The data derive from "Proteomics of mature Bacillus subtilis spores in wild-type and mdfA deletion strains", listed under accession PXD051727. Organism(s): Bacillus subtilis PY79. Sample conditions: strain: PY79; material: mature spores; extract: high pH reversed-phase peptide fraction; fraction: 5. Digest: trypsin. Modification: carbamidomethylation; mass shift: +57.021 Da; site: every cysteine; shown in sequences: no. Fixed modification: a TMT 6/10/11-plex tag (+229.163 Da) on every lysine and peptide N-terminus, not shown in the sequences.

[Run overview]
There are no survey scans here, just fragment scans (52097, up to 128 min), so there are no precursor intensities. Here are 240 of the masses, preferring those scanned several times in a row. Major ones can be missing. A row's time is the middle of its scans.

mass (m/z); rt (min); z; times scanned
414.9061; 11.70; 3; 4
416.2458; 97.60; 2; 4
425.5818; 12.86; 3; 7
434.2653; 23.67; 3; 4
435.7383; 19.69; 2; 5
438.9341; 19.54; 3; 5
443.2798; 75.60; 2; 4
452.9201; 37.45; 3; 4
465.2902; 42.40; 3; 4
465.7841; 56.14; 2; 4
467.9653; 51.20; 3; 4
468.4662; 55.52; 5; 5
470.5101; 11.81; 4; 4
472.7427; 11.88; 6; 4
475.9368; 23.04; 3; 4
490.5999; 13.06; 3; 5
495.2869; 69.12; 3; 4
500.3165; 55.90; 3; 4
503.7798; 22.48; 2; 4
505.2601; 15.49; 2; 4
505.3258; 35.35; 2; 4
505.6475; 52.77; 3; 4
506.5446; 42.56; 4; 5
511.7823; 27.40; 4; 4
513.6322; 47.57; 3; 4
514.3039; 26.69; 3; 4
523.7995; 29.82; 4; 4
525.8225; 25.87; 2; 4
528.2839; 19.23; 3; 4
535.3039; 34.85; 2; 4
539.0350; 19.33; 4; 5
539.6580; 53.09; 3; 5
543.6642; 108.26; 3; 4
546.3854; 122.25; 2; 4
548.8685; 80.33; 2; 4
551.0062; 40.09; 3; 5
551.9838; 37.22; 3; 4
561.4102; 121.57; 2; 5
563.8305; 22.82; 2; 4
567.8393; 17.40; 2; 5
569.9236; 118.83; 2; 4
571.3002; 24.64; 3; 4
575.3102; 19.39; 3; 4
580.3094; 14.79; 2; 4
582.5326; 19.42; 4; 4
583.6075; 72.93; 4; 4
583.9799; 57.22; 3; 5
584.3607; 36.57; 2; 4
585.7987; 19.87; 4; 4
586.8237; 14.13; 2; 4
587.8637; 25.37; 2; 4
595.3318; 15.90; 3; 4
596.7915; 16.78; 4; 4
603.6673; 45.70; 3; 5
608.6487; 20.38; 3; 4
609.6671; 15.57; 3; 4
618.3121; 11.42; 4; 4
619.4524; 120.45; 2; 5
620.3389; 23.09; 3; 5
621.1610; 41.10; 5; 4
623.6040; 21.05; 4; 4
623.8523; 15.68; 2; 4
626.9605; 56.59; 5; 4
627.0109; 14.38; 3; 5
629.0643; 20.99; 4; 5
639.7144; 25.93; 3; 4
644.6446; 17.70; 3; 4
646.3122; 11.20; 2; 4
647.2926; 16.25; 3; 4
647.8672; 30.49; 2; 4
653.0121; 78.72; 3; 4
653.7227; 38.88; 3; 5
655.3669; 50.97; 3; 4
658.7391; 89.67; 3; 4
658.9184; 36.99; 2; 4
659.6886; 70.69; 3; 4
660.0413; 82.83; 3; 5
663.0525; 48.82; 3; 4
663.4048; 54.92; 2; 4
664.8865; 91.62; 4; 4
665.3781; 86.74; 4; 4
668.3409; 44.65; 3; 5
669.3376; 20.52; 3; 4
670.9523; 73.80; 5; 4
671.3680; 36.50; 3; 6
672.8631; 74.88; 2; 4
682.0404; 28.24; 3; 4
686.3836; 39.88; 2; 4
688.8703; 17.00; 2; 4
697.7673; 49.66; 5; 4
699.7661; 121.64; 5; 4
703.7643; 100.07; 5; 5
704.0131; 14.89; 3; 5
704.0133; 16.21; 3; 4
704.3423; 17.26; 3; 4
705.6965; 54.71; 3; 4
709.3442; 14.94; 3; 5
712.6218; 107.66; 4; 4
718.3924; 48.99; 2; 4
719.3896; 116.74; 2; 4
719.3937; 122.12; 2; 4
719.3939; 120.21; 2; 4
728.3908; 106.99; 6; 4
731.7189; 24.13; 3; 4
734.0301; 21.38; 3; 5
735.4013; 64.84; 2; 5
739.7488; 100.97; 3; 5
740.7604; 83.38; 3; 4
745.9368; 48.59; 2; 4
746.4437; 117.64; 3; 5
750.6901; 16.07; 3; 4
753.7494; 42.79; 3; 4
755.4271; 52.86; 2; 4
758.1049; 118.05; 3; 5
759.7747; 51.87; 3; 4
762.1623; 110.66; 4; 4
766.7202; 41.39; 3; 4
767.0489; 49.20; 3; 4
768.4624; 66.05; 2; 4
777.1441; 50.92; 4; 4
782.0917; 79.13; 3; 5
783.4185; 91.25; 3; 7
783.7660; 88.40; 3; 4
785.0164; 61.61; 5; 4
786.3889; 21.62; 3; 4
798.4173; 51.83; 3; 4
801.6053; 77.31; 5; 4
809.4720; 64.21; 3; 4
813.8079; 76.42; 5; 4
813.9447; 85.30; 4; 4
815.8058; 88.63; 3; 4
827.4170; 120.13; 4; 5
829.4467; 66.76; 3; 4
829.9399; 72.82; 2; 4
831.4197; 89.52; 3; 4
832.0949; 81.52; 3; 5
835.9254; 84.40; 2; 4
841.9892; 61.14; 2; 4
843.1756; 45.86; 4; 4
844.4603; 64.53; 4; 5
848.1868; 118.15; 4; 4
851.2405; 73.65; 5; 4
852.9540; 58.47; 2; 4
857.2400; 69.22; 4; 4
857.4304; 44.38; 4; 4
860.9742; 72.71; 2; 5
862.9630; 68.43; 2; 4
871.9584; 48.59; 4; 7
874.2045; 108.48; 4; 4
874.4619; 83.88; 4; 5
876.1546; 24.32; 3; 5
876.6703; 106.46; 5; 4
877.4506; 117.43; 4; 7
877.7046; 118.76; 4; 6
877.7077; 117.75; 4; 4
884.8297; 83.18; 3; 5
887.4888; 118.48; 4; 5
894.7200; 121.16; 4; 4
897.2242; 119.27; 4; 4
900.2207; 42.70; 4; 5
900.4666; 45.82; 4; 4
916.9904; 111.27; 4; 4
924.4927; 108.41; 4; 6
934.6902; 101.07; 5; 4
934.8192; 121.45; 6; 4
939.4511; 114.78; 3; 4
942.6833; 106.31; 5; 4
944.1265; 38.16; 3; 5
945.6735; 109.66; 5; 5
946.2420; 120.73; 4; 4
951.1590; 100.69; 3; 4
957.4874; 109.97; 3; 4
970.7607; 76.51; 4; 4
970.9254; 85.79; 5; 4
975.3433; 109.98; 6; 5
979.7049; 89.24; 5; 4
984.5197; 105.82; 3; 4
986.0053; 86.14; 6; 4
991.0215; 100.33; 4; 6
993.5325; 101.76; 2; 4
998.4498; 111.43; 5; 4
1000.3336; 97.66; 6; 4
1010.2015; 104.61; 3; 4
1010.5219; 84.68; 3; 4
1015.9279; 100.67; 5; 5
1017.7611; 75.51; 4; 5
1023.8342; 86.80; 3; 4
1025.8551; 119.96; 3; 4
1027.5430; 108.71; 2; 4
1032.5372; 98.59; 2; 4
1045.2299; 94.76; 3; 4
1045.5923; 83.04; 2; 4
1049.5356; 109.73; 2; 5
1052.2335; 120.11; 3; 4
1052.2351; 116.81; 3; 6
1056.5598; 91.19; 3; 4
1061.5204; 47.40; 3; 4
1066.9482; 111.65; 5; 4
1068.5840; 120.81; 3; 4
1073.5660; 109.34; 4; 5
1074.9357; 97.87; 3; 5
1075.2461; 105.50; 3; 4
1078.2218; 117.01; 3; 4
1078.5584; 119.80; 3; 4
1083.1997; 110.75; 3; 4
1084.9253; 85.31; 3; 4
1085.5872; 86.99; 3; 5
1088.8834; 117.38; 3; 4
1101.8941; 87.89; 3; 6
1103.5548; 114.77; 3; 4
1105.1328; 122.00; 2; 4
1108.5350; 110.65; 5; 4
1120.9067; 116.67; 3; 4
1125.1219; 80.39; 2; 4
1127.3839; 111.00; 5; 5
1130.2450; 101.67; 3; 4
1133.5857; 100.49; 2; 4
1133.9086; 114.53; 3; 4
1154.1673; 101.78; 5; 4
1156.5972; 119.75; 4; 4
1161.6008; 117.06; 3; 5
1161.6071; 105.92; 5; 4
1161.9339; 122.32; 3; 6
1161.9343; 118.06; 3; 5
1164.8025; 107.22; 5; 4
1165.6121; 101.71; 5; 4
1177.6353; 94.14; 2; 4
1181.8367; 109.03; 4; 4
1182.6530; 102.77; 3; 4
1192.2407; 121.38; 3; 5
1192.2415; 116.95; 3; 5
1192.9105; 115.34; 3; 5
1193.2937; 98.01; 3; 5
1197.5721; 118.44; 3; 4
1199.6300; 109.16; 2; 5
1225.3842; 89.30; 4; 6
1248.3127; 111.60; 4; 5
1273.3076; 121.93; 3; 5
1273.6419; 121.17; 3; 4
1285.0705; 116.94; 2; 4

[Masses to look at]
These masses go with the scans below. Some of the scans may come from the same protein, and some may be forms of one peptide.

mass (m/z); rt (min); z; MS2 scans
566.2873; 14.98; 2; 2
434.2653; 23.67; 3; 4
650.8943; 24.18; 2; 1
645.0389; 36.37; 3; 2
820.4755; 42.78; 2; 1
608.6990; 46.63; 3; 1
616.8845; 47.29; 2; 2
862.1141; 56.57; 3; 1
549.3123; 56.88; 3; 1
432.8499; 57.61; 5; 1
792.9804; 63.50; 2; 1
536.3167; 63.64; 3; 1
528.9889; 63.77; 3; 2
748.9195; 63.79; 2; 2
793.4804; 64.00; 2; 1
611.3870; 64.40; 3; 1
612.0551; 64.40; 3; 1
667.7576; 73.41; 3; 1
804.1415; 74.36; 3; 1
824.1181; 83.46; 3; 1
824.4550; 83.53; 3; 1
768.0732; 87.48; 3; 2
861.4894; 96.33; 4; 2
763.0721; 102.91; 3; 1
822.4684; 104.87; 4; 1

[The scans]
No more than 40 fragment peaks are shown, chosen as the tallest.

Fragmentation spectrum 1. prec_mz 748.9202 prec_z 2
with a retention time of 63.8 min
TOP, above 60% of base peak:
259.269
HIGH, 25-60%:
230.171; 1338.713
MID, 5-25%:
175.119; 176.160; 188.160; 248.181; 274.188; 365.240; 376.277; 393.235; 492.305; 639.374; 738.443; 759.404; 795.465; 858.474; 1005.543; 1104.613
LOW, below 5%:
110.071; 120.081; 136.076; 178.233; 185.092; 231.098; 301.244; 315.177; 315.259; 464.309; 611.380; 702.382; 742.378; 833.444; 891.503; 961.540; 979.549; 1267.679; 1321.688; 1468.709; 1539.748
Candidate sequences:
* YVFVGPSITER (prob. 99%)
Annotated peaks: y1 = 175.119, y6 = 702.382, y7 = 759.404, y8 = 858.474, y9 = 1005.543, y10 = 1104.613, b1 = 393.235, b2 = 492.305, b3 = 639.374, b4 = 738.443, b5 = 795.465, b7 = 979.549, y7-NH3 = 742.378, b7-H2O = 961.540, a1 = 365.240, a2 = 464.309, a3 = 611.380, imm F = 120.081, imm Y = 136.076, intact tag = 230.171

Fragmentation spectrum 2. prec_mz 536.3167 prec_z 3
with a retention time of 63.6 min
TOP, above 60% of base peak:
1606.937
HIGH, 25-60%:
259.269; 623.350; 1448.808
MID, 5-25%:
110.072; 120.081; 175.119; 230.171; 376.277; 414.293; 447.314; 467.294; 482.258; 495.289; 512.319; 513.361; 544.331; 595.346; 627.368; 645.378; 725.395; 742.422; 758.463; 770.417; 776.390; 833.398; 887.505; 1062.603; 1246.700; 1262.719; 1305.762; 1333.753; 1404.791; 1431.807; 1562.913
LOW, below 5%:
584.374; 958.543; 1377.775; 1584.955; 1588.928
Candidate sequences:
* AIVVTTPEISAVR + a sodium ion in place of a proton (+21.982 Da) (site open) (prob. 40%)
Annotated peaks: y1 = 175.119, b2 = 414.293, b3 = 513.361, b8 = 1062.603, b10 = 1262.719, b11 = 1333.753, y7-NH3 = 776.390, a11 = 1305.762, precursor = 1606.937, intact tag = 230.171

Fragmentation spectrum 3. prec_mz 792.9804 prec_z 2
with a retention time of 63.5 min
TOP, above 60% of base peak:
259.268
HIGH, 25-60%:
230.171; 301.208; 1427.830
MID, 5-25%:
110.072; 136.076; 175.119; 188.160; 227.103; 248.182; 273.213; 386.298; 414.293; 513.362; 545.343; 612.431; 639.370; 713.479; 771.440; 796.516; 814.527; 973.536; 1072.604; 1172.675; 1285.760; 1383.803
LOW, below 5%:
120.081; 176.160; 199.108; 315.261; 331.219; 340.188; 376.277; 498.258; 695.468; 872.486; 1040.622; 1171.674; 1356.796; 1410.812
Candidate sequences:
* AIVVTTPEISAVR (prob. 99%)
Annotated peaks: y1 = 175.119, y5 = 545.343, y7 = 771.440, y8 = 872.486, y9 = 973.536, y10 = 1072.604, y11 = 1171.674, b1 = 301.208, b2 = 414.293, b3 = 513.362, b4 = 612.431, b5 = 713.479, b6 = 814.527, b8 = 1040.622, b5-H2O = 695.468, b6-H2O = 796.516, a1 = 273.213, a2 = 386.298, internal PEI = 340.188, internal PEISA = 498.258, intact tag = 230.171

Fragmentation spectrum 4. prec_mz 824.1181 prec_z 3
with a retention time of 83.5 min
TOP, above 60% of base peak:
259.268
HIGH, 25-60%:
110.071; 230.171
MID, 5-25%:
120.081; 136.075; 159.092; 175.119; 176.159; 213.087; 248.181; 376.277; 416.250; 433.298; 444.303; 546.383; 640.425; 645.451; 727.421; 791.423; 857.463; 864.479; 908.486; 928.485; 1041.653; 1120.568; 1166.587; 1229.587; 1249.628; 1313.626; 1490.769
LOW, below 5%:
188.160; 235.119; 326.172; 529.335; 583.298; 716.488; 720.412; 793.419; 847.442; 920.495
Candidate sequences:
* M[Oxidation]LATEHWDTVPDIAVLGK (prob. 99%)
Annotated peaks: y1 = 376.277, y2 = 433.298, y3 = 546.383, y4 = 645.451, y5 = 716.488, y8 = 1041.653, b5 = 791.423, b6 = 928.485, b8 = 1229.587, b5-CH4SO = 727.421, b6-CH4SO = 864.479, internal PDI = 326.172, imm H = 110.071, imm W = 159.092, intact tag = 230.171

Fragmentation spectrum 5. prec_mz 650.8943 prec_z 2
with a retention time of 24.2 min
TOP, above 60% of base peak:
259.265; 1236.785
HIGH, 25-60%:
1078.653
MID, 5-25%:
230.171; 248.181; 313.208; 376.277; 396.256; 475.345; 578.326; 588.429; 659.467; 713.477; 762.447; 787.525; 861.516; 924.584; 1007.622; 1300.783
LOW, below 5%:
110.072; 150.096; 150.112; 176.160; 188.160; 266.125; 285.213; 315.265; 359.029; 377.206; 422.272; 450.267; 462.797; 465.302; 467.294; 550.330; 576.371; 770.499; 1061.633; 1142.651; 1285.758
Candidate sequences:
* M[Oxidation]HQALVK (prob. 99%)
Annotated peaks: y1 = 376.277, y2 = 475.345, y3 = 588.429, y4 = 659.467, y5 = 787.525, y6 = 924.584, y6 2+ = 462.797, b1 = 377.206, y5-NH3 = 770.499, b2-CH4SO = 450.267, b3-CH4SO = 578.326, b5-CH4SO = 762.447, b6-CH4SO = 861.516, precursor = 1300.783, imm H = 110.072, intact tag = 230.171

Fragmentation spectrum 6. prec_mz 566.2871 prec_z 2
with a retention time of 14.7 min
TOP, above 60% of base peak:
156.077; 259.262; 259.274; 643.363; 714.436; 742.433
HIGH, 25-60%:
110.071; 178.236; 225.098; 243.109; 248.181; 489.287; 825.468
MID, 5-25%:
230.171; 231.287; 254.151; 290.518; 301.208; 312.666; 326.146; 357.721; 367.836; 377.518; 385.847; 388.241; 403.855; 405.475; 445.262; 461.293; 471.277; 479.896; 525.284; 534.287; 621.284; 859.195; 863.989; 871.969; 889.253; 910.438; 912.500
Candidate sequences:
* ASTPGVM[Oxidation]SH (prob. 99%)
Annotated peaks: y1 = 156.077, y2 = 243.109, b1 = 301.208, b2 = 388.241, b3 = 489.287, b5 = 643.363, b6 = 742.433, y2-H2O = 225.098, y3-CH4SO = 326.146, b3-H2O = 471.277, b7-CH4SO = 825.468, b8-CH4SO = 912.500, a3 = 461.293, a6 = 714.436, precursor-CH4SO 2+ = 534.287, internal PGV = 254.151, imm H = 110.071, intact tag = 230.171

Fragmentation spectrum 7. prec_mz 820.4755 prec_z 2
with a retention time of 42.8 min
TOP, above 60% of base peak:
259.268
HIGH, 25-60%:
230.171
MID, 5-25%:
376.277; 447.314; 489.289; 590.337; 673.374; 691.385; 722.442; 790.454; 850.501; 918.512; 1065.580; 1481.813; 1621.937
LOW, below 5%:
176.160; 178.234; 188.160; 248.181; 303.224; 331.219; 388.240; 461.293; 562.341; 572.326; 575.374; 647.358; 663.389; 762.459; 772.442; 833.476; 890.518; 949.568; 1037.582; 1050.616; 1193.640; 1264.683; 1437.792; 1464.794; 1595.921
Candidate sequences:
* TGTTTVQFQAK (prob. 99%)
Annotated peaks: y1 = 376.277, y2 = 447.314, y3 = 575.374, y4 = 722.442, y5 = 850.501, y6 = 949.568, y7 = 1050.616, b1 = 331.219, b2 = 388.240, b3 = 489.289, b4 = 590.337, b5 = 691.385, b6 = 790.454, b7 = 918.512, b8 = 1065.580, b9 = 1193.640, b10 = 1264.683, y5-NH3 = 833.476, b4-H2O = 572.326, b5-H2O = 673.374, b6-H2O = 772.442, a1 = 303.224, a3 = 461.293, a4 = 562.341, a5 = 663.389, a6 = 762.459, a7 = 890.518, a8 = 1037.582, intact tag = 230.171

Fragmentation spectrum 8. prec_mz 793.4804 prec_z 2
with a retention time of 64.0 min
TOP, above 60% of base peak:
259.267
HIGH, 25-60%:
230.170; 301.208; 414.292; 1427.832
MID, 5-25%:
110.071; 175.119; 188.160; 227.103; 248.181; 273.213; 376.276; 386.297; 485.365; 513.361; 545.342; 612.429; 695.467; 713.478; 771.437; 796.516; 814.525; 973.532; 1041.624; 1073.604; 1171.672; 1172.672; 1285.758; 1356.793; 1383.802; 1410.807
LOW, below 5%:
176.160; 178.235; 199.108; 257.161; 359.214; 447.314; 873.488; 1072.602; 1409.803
Candidate sequences:
* AIVVTTPEISAVR selected as M+1 (prob. 99%)
Annotated peaks: y1 = 175.119, y5 = 545.342, y7 = 771.437, y9 = 973.532, y10 = 1072.602, y11 = 1171.672, b1 = 301.208, b2 = 414.292, b3 = 513.361, b4 = 612.429, b5 = 713.478, b6 = 814.525, y2-NH3 = 257.161, b5-H2O = 695.467, b6-H2O = 796.516, a1 = 273.213, a2 = 386.297, a3 = 485.365, intact tag = 230.170, y10 13C = 1073.604, y11 13C = 1172.672

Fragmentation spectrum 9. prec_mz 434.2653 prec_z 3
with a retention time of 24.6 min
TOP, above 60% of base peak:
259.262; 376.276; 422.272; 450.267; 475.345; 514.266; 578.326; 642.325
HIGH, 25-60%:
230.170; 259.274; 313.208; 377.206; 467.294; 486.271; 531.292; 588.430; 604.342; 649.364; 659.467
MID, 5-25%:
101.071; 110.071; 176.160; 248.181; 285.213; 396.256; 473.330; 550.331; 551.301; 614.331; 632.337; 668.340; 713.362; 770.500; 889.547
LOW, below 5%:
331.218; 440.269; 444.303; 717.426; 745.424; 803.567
The same neutral mass as scan 5, in a different charge state and at about the same time. Recurring here: that scan's b1, y1, y2, y3 and y4.
Candidate sequences:
* M[Oxidation]HQALVK (prob. 99%)
Annotated peaks: y1 = 376.276, y2 = 475.345, y3 = 588.430, y4 = 659.467, b1 = 377.206, b2 = 514.266, b3 = 642.325, b4 = 713.362, y5-NH3 = 770.500, b2-CH4SO = 450.267, b3-CH4SO = 578.326, b4-CH4SO = 649.364, a2 = 486.271, a3 = 614.331, imm Q = 101.071, imm H = 110.071, intact tag = 230.170

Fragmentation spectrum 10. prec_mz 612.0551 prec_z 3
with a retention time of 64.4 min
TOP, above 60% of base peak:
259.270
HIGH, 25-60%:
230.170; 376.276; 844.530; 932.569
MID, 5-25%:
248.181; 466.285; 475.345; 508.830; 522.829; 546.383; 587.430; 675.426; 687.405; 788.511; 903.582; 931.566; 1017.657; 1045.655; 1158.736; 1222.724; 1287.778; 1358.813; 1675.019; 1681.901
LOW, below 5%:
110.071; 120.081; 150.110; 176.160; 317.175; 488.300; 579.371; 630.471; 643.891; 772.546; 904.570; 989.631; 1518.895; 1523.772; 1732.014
Candidate sequences:
* KAADSILEAVK selected as M+2 (prob. 99%)
Annotated peaks: y1 = 376.276, y2 = 475.345, y3 = 546.383, y4 = 675.426, y5 = 788.511, b1 = 587.430, b4 = 844.530, b5 = 931.566, b5 2+ = 466.285, b6 2+ = 522.829, b7 2+ = 579.371, b8 2+ = 643.891, a2 = 630.471, intact tag = 230.170, b5 13C = 932.569

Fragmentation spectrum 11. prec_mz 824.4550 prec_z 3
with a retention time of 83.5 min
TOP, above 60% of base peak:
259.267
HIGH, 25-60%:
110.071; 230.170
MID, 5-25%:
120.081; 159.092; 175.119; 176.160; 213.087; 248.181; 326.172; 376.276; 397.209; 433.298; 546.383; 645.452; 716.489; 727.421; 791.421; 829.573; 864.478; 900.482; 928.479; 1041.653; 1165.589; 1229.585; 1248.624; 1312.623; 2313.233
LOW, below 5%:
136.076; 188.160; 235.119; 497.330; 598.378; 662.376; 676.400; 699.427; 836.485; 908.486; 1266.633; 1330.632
Candidate sequences:
* M[Oxidation]LATEHWDTVPDIAVLGK selected as M+1 (prob. 99%)
Annotated peaks: y1 = 376.276, y2 = 433.298, y3 = 546.383, y4 = 645.452, y5 = 716.489, y6 = 829.573, y8 = 1041.653, b4 = 662.376, b5 = 791.421, b6 = 928.479, b8 = 1229.585, b9 = 1330.632, b3-CH4SO = 497.330, b4-CH4SO = 598.378, b5-CH4SO = 727.421, b6-CH4SO = 864.478, b8-CH4SO = 1165.589, b9-CH4SO = 1266.633, b9-H2O = 1312.623, a6 = 900.482, internal PDI = 326.172, internal PDIA = 397.209, imm H = 110.071, imm W = 159.092, intact tag = 230.170

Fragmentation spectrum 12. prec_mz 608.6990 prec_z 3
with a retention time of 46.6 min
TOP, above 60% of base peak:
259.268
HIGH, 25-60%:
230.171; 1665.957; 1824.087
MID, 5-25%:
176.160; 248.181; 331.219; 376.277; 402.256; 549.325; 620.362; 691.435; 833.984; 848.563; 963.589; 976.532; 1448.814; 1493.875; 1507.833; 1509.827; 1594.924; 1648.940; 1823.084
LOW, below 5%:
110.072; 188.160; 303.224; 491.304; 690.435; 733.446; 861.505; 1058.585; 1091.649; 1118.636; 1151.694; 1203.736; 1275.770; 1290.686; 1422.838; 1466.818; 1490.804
Candidate sequences:
* TAFALQN[Deamidated]KDK (prob. 99%)
Annotated peaks: y1 = 376.277, y2 = 491.304, y3 = 848.563, y4 = 963.589, y5 = 1091.649, y7 = 1275.770, y8 = 1422.838, y9 = 1493.875, b1 = 331.219, b2 = 402.256, b3 = 549.325, b4 = 620.362, b5 = 733.446, b6 = 861.505, b7 = 976.532, b9 = 1448.814, a1 = 303.224, precursor = 1824.087, intact tag = 230.171

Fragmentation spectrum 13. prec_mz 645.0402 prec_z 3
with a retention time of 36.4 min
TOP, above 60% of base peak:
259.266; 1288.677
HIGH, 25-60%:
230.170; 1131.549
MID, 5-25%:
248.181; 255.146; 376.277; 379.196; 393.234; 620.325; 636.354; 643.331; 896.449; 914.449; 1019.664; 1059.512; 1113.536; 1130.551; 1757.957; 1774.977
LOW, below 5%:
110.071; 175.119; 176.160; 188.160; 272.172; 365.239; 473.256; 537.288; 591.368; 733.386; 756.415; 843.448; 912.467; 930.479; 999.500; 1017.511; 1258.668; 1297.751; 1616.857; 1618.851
Candidate sequences:
* GSYVYDQTGKK (prob. 90%)
Annotated peaks: y1 = 376.277, y5 = 1019.664, y7 = 1297.751, b3 = 537.288, b4 = 636.354, b6 = 914.449, intact tag = 230.170

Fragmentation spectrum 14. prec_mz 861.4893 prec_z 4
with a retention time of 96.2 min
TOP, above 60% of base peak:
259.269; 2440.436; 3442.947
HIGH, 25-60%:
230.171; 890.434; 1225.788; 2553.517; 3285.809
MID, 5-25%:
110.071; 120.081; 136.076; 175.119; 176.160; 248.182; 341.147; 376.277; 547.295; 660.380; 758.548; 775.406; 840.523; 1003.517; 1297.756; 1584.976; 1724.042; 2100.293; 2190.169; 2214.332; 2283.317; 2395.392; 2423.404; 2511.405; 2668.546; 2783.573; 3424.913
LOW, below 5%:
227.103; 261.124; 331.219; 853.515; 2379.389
Candidate sequences:
* TSELN[Deamidated]DIPENFIVRPYVPQLEILKR (prob. 99%)
Annotated peaks: y1 = 175.119, y4 = 758.548, y8 = 1225.788, y11 = 1584.976, y15 = 2100.293, y16 = 2214.332, y18 = 2440.436, y19 = 2553.517, y20 = 2668.546, y21 = 2783.573, b1 = 331.219, b3 = 547.295, b4 = 660.380, b5 = 775.406, b6 = 890.434, b7 = 1003.517, y12-NH3 = 1724.042, y18-NH3 = 2423.404, precursor = 3442.947, internal PE = 227.103, internal PY = 261.124, internal PEN = 341.147, imm F = 120.081, imm Y = 136.076, intact tag = 230.171

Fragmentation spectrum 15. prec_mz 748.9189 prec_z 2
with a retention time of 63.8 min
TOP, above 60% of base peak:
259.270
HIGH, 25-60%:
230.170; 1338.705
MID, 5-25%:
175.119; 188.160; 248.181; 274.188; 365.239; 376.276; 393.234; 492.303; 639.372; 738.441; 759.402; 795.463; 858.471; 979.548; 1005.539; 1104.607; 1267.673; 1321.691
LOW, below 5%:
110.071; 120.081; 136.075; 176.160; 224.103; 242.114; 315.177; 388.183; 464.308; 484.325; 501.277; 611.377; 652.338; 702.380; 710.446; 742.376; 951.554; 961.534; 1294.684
The same precursor as scan 1 and at about the same time. Recurring here: scan 1's b5, b7, y1, y6, y7, y8, y9 and y10.
Candidate sequences:
* YVFVGPSITER (prob. 99%)
Annotated peaks: y1 = 175.119, y6 = 702.380, y7 = 759.402, y8 = 858.471, y9 = 1005.539, y10 = 1104.607, b1 = 393.234, b2 = 492.303, b3 = 639.372, b4 = 738.441, b5 = 795.463, b7 = 979.548, y3-NH3 = 388.183, y7-NH3 = 742.376, b7-H2O = 961.534, a1 = 365.239, a2 = 464.308, a3 = 611.377, a4 = 710.446, a7 = 951.554, internal GPS-H2O = 224.103, internal GPS = 242.114, imm F = 120.081, imm Y = 136.075, intact tag = 230.170

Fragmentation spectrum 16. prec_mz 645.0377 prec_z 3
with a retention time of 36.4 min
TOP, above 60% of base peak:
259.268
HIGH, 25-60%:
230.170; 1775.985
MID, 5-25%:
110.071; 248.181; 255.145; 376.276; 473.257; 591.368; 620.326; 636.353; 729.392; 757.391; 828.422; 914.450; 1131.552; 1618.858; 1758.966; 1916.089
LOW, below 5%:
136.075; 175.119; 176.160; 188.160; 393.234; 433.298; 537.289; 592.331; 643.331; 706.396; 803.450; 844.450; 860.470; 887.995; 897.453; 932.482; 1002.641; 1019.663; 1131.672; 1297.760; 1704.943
The same precursor as scan 13 and at about the same time. Shared peaks include scan 13's b3, b4, b6, y1, y5 and y7.
Candidate sequences:
* GSYVYDQTGKK (prob. 90%)
Annotated peaks: y1 = 376.276, y5 = 1019.663, y7 = 1297.760, b3 = 537.289, b4 = 636.353, b6 = 914.450, y5-NH3 = 1002.641, imm Y = 136.075, intact tag = 230.170

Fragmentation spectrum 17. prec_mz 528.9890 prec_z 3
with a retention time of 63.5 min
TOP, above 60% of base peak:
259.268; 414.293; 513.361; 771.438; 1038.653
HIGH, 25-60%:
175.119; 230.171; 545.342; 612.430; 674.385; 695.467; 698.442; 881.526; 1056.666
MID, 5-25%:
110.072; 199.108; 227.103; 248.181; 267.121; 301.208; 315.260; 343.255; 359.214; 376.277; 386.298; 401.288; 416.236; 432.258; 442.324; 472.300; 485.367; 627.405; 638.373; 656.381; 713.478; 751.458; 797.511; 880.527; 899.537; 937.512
Same neutral mass as scan 3, at another charge and at about the same time. The peaks in common include that scan's b1, b2, b3, b4, b5, y1, y5 and y7.
Candidate sequences:
* AIVVTTPEISAVR (prob. 99%)
Annotated peaks: y1 = 175.119, y4 = 432.258, y5 = 545.342, y6 = 674.385, y7 = 771.438, b1 = 301.208, b2 = 414.293, b3 = 513.361, b4 = 612.430, b5 = 713.478, y6-H2O = 656.381, b5-H2O = 695.467, a2 = 386.298, a3 = 485.367, internal TP = 199.108, internal PE = 227.103, intact tag = 230.171

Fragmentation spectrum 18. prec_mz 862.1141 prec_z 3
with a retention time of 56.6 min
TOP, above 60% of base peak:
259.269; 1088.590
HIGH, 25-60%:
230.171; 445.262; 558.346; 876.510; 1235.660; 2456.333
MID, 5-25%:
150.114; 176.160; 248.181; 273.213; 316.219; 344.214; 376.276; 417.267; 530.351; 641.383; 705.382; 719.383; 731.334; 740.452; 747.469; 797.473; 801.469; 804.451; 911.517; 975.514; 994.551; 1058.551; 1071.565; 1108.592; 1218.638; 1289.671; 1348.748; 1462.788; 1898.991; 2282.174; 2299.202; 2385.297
Candidate sequences:
* NTIM[Oxidation]VGNM[Oxidation]NLFPDETNRK (prob. 99%)
Annotated peaks: y1 = 376.276, y4 = 747.469, y5 = 876.510, y7 = 1088.590, y8 = 1235.660, y9 = 1348.748, y10 = 1462.788, b1 = 344.214, b2 = 445.262, b3 = 558.346, b4 = 705.382, b5 = 804.451, b7 = 975.514, y7-NH3 = 1071.565, y8-NH3 = 1218.638, b4-CH4SO = 641.383, b5-CH4SO = 740.452, b6-CH4SO = 797.473, b7-CH4SO = 911.517, b8-CH4SO = 1058.551, a1 = 316.219, a2 = 417.267, a3 = 530.351, intact tag = 230.171

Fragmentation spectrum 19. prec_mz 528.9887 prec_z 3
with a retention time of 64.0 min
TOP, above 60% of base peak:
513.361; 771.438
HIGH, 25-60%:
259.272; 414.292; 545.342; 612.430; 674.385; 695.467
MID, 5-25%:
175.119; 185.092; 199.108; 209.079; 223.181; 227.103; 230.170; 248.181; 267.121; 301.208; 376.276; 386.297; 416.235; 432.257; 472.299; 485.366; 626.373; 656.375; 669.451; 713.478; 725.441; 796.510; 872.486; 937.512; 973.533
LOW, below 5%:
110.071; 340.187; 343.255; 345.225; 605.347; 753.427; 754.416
The same precursor as scan 17. The peaks in common include scan 17's b3, b4, b5, y1, y4, y5, y6 and y7.
Candidate sequences:
* AIVVTTPEISAVR (prob. 99%)
Annotated peaks: y1 = 175.119, y3 = 345.225, y4 = 432.257, y5 = 545.342, y6 = 674.385, y7 = 771.438, y8 = 872.486, y9 = 973.533, b1 = 301.208, b2 = 414.292, b3 = 513.361, b4 = 612.430, b5 = 713.478, y6-H2O = 656.375, y7-H2O = 753.427, y7-NH3 = 754.416, b5-H2O = 695.467, b6-H2O = 796.510, a2 = 386.297, a3 = 485.366, internal TP = 199.108, internal PE = 227.103, internal PEI = 340.187, intact tag = 230.170

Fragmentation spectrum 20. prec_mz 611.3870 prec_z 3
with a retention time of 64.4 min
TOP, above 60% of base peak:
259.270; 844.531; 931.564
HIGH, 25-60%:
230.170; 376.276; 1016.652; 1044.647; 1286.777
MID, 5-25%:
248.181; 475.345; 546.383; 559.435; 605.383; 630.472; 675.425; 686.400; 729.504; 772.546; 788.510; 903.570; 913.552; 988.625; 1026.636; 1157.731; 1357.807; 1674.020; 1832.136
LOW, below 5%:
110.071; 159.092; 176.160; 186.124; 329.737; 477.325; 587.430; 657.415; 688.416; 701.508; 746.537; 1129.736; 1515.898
Candidate sequences:
* KAADSILEAVK (prob. 99%)
Annotated peaks: y1 = 376.276, y2 = 475.345, y3 = 546.383, y4 = 675.425, y5 = 788.510, y7 = 988.625, b1 = 587.430, b2 2+ = 329.737, b3 = 729.504, b4 = 844.531, b5 = 931.564, b6 = 1044.647, b7 = 1157.731, b8 = 1286.777, b9 = 1357.807, y4-H2O = 657.415, b5-H2O = 913.552, b6-H2O = 1026.636, a1 = 559.435, a2 = 630.472, a3 = 701.508, a5 = 903.570, a6 = 1016.652, a7 = 1129.736, precursor-H2O 3+ = 605.383, intact tag = 230.170

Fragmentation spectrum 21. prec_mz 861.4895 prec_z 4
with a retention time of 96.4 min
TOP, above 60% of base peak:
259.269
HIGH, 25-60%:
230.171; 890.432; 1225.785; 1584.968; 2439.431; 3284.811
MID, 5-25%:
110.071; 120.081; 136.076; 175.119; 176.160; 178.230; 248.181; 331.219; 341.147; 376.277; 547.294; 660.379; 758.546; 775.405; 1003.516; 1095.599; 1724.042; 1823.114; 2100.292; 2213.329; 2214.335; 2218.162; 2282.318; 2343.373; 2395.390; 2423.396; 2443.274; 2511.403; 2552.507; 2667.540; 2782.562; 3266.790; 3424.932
The same precursor as scan 14 and at about the same time. The peaks in common include scan 14's b6, b7, y1, y4, y8, y11, y15 and y16.
Candidate sequences:
* TSELN[Deamidated]DIPENFIVRPYVPQLEILKR (prob. 99%)
Annotated peaks: y1 = 175.119, y4 = 758.546, y8 = 1225.785, y11 = 1584.968, y15 = 2100.292, y16 = 2214.335, y17 = 2343.373, b1 = 331.219, b3 = 547.294, b4 = 660.379, b5 = 775.405, b6 = 890.432, b7 = 1003.516, b17 = 2218.162, b19 = 2443.274, y12-NH3 = 1724.042, y13-NH3 = 1823.114, y18-NH3 = 2423.396, internal PEN = 341.147, imm F = 120.081, imm Y = 136.076, intact tag = 230.171

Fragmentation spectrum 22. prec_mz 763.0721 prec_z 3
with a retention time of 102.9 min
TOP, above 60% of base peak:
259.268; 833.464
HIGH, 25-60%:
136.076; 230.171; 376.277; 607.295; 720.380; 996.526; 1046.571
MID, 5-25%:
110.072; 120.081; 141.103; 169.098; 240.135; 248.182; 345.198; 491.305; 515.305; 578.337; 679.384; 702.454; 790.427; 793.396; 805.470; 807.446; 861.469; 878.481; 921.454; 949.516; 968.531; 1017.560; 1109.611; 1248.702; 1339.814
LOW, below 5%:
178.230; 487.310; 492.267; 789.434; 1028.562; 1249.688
Candidate sequences:
* FDDLLYLMPAAQTSDK selected as M+1 (prob. 99%)
Annotated peaks: y1 = 376.277, y2 = 491.305, y3 = 578.337, y4 = 679.384, y5 = 807.446, y6 = 878.481, y7 = 949.516, y8 = 1046.571, b2 = 492.267, b3 = 607.295, b4 = 720.380, b5 = 833.464, b6 = 996.526, b7 = 1109.611, y5-H2O = 789.434, y8-H2O = 1028.562, a5 = 805.470, a6 = 968.531, internal PA-CO = 141.103, internal PA = 169.098, internal PAA = 240.135, imm F = 120.081, imm Y = 136.076, intact tag = 230.171

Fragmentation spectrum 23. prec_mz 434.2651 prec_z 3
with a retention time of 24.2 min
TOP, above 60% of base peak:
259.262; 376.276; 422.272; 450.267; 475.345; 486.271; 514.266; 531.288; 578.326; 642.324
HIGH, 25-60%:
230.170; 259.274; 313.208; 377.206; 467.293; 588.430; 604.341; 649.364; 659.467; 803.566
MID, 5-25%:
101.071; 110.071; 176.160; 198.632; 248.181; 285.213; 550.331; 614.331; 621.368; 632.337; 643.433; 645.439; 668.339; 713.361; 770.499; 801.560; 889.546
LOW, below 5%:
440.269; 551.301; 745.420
Same neutral mass as scan 5, at another charge and at about the same time. Shared peaks include scan 5's b1, y1, y2, y3 and y4.
Candidate sequences:
* M[Oxidation]HQALVK (prob. 99%)
Annotated peaks: y1 = 376.276, y2 = 475.345, y3 = 588.430, y4 = 659.467, b1 = 377.206, b2 = 514.266, b3 = 642.324, b4 = 713.361, y5-NH3 = 770.499, b2-CH4SO = 450.267, b3-CH4SO = 578.326, b4-CH4SO = 649.364, a2 = 486.271, a3 = 614.331, imm Q = 101.071, imm H = 110.071, intact tag = 230.170

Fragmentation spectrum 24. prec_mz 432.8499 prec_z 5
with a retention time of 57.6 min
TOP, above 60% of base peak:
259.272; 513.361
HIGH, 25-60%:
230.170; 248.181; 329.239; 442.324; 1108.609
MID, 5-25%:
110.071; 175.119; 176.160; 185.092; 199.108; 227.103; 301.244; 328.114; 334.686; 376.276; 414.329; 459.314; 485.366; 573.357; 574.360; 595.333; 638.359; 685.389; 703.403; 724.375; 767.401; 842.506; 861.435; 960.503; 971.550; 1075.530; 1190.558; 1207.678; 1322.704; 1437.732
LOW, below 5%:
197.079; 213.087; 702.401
Candidate sequences: no peptide assigned

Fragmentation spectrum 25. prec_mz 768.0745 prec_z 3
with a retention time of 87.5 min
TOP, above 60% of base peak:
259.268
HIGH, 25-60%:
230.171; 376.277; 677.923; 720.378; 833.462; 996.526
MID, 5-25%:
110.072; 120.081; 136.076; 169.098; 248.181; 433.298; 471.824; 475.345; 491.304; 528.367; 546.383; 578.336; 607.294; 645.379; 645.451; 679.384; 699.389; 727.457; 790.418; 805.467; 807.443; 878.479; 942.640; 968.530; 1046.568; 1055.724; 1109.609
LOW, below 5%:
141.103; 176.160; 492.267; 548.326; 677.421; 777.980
Candidate sequences:
* FDDLLYLM[Oxidation]PAAQTSDK (prob. 99%)
Annotated peaks: y1 = 376.277, y2 = 491.304, y3 = 578.336, y4 = 679.384, y5 = 807.443, y6 = 878.479, y8 = 1046.568, b2 = 492.267, b3 = 607.294, b4 = 720.378, b5 = 833.462, b6 = 996.526, b7 = 1109.609, y5-NH3 = 790.418, a5 = 805.467, a6 = 968.530, internal PA-CO = 141.103, internal PA = 169.098, imm F = 120.081, imm Y = 136.076, intact tag = 230.171

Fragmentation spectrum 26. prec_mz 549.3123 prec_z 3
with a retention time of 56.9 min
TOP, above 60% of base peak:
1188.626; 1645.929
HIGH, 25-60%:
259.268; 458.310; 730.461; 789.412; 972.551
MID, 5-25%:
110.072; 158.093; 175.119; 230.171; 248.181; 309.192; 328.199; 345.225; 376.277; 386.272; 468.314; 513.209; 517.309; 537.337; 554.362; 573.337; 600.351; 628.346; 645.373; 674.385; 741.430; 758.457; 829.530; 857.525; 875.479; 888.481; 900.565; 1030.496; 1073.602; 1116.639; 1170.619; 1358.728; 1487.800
Candidate sequences:
* RVCLVDTDIGLR (prob. 99%)
Annotated peaks: y1 = 175.119, y3 = 345.225, y4 = 458.310, y5 = 573.337, y6 = 674.385, y7 = 789.412, y8 = 888.481, b1 = 386.272, b3 = 645.373, b4 = 758.457, b5 = 857.525, b6 = 972.551, b7 = 1073.602, b8 = 1188.626, b10 = 1358.728, y1-NH3 = 158.093, y3-NH3 = 328.199, b2-NH3 = 468.314, b3-NH3 = 628.346, b4-NH3 = 741.430, b8-H2O = 1170.619, a4 = 730.461, a5 = 829.530, precursor = 1645.929, intact tag = 230.171

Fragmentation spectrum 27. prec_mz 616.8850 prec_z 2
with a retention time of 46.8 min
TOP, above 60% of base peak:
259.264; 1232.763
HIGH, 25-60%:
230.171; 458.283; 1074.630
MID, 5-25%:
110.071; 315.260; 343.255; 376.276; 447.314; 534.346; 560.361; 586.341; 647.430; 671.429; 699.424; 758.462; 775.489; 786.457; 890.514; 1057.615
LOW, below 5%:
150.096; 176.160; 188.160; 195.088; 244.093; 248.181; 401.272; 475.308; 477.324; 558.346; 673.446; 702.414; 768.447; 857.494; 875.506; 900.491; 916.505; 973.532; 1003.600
Candidate sequences:
* LDQLSAK (prob. 99%)
Annotated peaks: y1 = 376.276, y2 = 447.314, y3 = 534.346, y4 = 647.430, y5 = 775.489, y6 = 890.514, b1 = 343.255, b2 = 458.283, b3 = 586.341, b4 = 699.424, b5 = 786.457, b6 = 857.494, y5-NH3 = 758.462, b5-H2O = 768.447, a1 = 315.260, a3 = 558.346, a4 = 671.429, precursor = 1232.763, intact tag = 230.171

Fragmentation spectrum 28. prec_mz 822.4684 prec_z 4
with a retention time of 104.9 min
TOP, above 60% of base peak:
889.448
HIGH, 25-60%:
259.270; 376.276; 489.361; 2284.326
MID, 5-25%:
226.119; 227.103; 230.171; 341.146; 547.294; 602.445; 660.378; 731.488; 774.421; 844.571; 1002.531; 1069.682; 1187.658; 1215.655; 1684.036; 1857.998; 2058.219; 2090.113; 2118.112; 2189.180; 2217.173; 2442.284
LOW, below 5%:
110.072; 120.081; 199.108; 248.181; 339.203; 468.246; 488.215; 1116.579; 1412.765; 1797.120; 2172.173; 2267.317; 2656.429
Candidate sequences:
* TSELNDIPENFIVRPYVPQLEILK selected as M+1 (prob. 99%)
Annotated peaks: y1 = 376.276, y2 = 489.361, y3 = 602.445, y4 = 731.488, y5 = 844.571, y7 = 1069.682, y12 = 1684.036, y13 = 1797.120, y15 = 2058.219, y17 = 2284.326, b3 = 547.294, b4 = 660.378, b5 = 774.421, b6 = 889.448, b7 = 1002.531, b14 = 1857.998, b16 = 2118.112, b17 = 2217.173, b19 = 2442.284, y17-NH3 = 2267.317, a16 = 2090.113, a17 = 2189.180, internal PE-CO = 199.108, internal PQ = 226.119, internal PE = 227.103, internal PQL = 339.203, internal PEN = 341.146, internal PQLE = 468.246, internal PENF = 488.215, imm F = 120.081, intact tag = 230.171

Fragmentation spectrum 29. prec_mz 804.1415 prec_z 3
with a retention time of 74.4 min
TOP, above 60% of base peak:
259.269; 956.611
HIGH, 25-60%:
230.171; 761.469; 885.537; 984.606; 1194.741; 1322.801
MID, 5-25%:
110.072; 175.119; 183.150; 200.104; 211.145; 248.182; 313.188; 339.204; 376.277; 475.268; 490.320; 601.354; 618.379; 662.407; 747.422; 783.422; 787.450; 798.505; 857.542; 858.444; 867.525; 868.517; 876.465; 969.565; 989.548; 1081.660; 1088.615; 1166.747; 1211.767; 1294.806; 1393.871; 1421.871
Candidate sequences:
* RILGESVPLQVLEEQNK (prob. 99%)
Annotated peaks: y1 = 376.277, y2 = 490.320, y3 = 618.379, y4 = 747.422, y5 = 876.465, y6 = 989.548, y7 = 1088.615, b5 = 798.505, b6 = 885.537, b7 = 984.606, b8 = 1081.660, b9 = 1194.741, b10 = 1322.801, b11 = 1421.871, y3-NH3 = 601.354, b6-H2O = 867.525, b6-NH3 = 868.517, a6 = 857.542, a7 = 956.611, a9 = 1166.747, a10 = 1294.806, a11 = 1393.871, internal PL-CO = 183.150, internal PL = 211.145, internal PLQ = 339.204, intact tag = 230.171

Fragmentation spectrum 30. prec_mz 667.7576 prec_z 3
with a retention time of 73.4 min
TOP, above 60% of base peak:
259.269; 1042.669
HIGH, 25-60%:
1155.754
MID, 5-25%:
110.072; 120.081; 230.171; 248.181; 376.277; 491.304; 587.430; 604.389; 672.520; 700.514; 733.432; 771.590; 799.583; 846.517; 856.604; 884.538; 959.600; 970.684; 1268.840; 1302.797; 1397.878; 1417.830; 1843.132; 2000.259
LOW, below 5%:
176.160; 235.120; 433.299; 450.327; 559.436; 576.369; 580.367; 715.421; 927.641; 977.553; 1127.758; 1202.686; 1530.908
Candidate sequences:
* KLVGADLIEIKD (prob. 99%)
Annotated peaks: y2 = 491.304, y3 = 604.389, y4 = 733.432, y5 = 846.517, y6 = 959.600, y9 = 1202.686, b1 = 587.430, b2 = 700.514, b3 = 799.583, b4 = 856.604, b5 = 927.641, b6 = 1042.669, b7 = 1155.754, b8 = 1268.840, b9 = 1397.878, y4-H2O = 715.421, a1 = 559.436, a2 = 672.520, a3 = 771.590, a7 = 1127.758, intact tag = 230.171

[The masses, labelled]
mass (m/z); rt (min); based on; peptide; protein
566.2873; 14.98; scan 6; ASTPGVM[Oxidation]SH; dppA
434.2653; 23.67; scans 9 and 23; M[Oxidation]HQALVK; minD
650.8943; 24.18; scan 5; M[Oxidation]HQALVK; minD
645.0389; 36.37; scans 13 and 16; GSYVYDQTGKK; yodT
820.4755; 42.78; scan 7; TGTTTVQFQAK; dppA
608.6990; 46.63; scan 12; TAFALQN[Deamidated]KDK; dppA
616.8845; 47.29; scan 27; LDQLSAK; yraF
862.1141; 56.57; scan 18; NTIM[Oxidation]VGNM[Oxidation]NLFPDETNRK; yraF
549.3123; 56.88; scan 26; RVCLVDTDIGLR; minD
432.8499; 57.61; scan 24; unlabelled; -
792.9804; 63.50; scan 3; AIVVTTPEISAVR; minD
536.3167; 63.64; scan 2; AIVVTTPEISAVR with a sodium ion in place of a proton (+21.982 Da) (unlocalised) (only a guess); minD, if the peptide is right
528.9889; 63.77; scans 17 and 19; AIVVTTPEISAVR; minD
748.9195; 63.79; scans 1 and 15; YVFVGPSITER; yojK
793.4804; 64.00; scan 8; AIVVTTPEISAVR selected as M+1; minD
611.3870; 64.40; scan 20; KAADSILEAVK; yojK
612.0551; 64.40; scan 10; KAADSILEAVK selected as M+2; yojK
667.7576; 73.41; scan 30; KLVGADLIEIKD; dnaX
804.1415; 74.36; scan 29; RILGESVPLQVLEEQNK; minD
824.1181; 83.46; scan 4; M[Oxidation]LATEHWDTVPDIAVLGK; yodT
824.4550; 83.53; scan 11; M[Oxidation]LATEHWDTVPDIAVLGK selected as M+1; yodT
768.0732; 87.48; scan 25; FDDLLYLM[Oxidation]PAAQTSDK; minD
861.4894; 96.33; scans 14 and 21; TSELN[Deamidated]DIPENFIVRPYVPQLEILKR; yojK
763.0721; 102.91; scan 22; FDDLLYLMPAAQTSDK selected as M+1; minD
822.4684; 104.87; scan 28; TSELNDIPENFIVRPYVPQLEILK selected as M+1; yojK

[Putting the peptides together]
- Scans 1, 10, 14, 15, 20, 21 and 28: 4 peptides of Uncharacterized UDP-glucosyltransferase YojK (yojK, O31853). These scans cover residues 207-217, 273-297 and 387-397 of its 405 residues.
- Scans 3, 5, 8, 9, 17, 19, 22, 23, 25, 26 and 29: 5 peptides of Septum site-determining protein MinD (minD, Q01464). These scans cover residues 33-44, 70-76, 80-95, 139-151 and 238-254 of its 268 residues. Scan 2 may belong here too.
- Scans 4, 11, 13 and 16: 2 peptides of Uncharacterized aminotransferase YodT (yodT, O34662). These scans cover residues 22-32 and 251-268 of its 444 residues.
- Scans 6, 7 and 12: 3 peptides of D-aminopeptidase (dppA, P26902). These scans cover residues 107-115, 198-207 and 242-252 of its 274 residues.
- Scans 18 and 27: 2 peptides of Spore coat protein F-like protein YraF (yraF, O07949). These scans cover residues 88-112 of its 122 residues.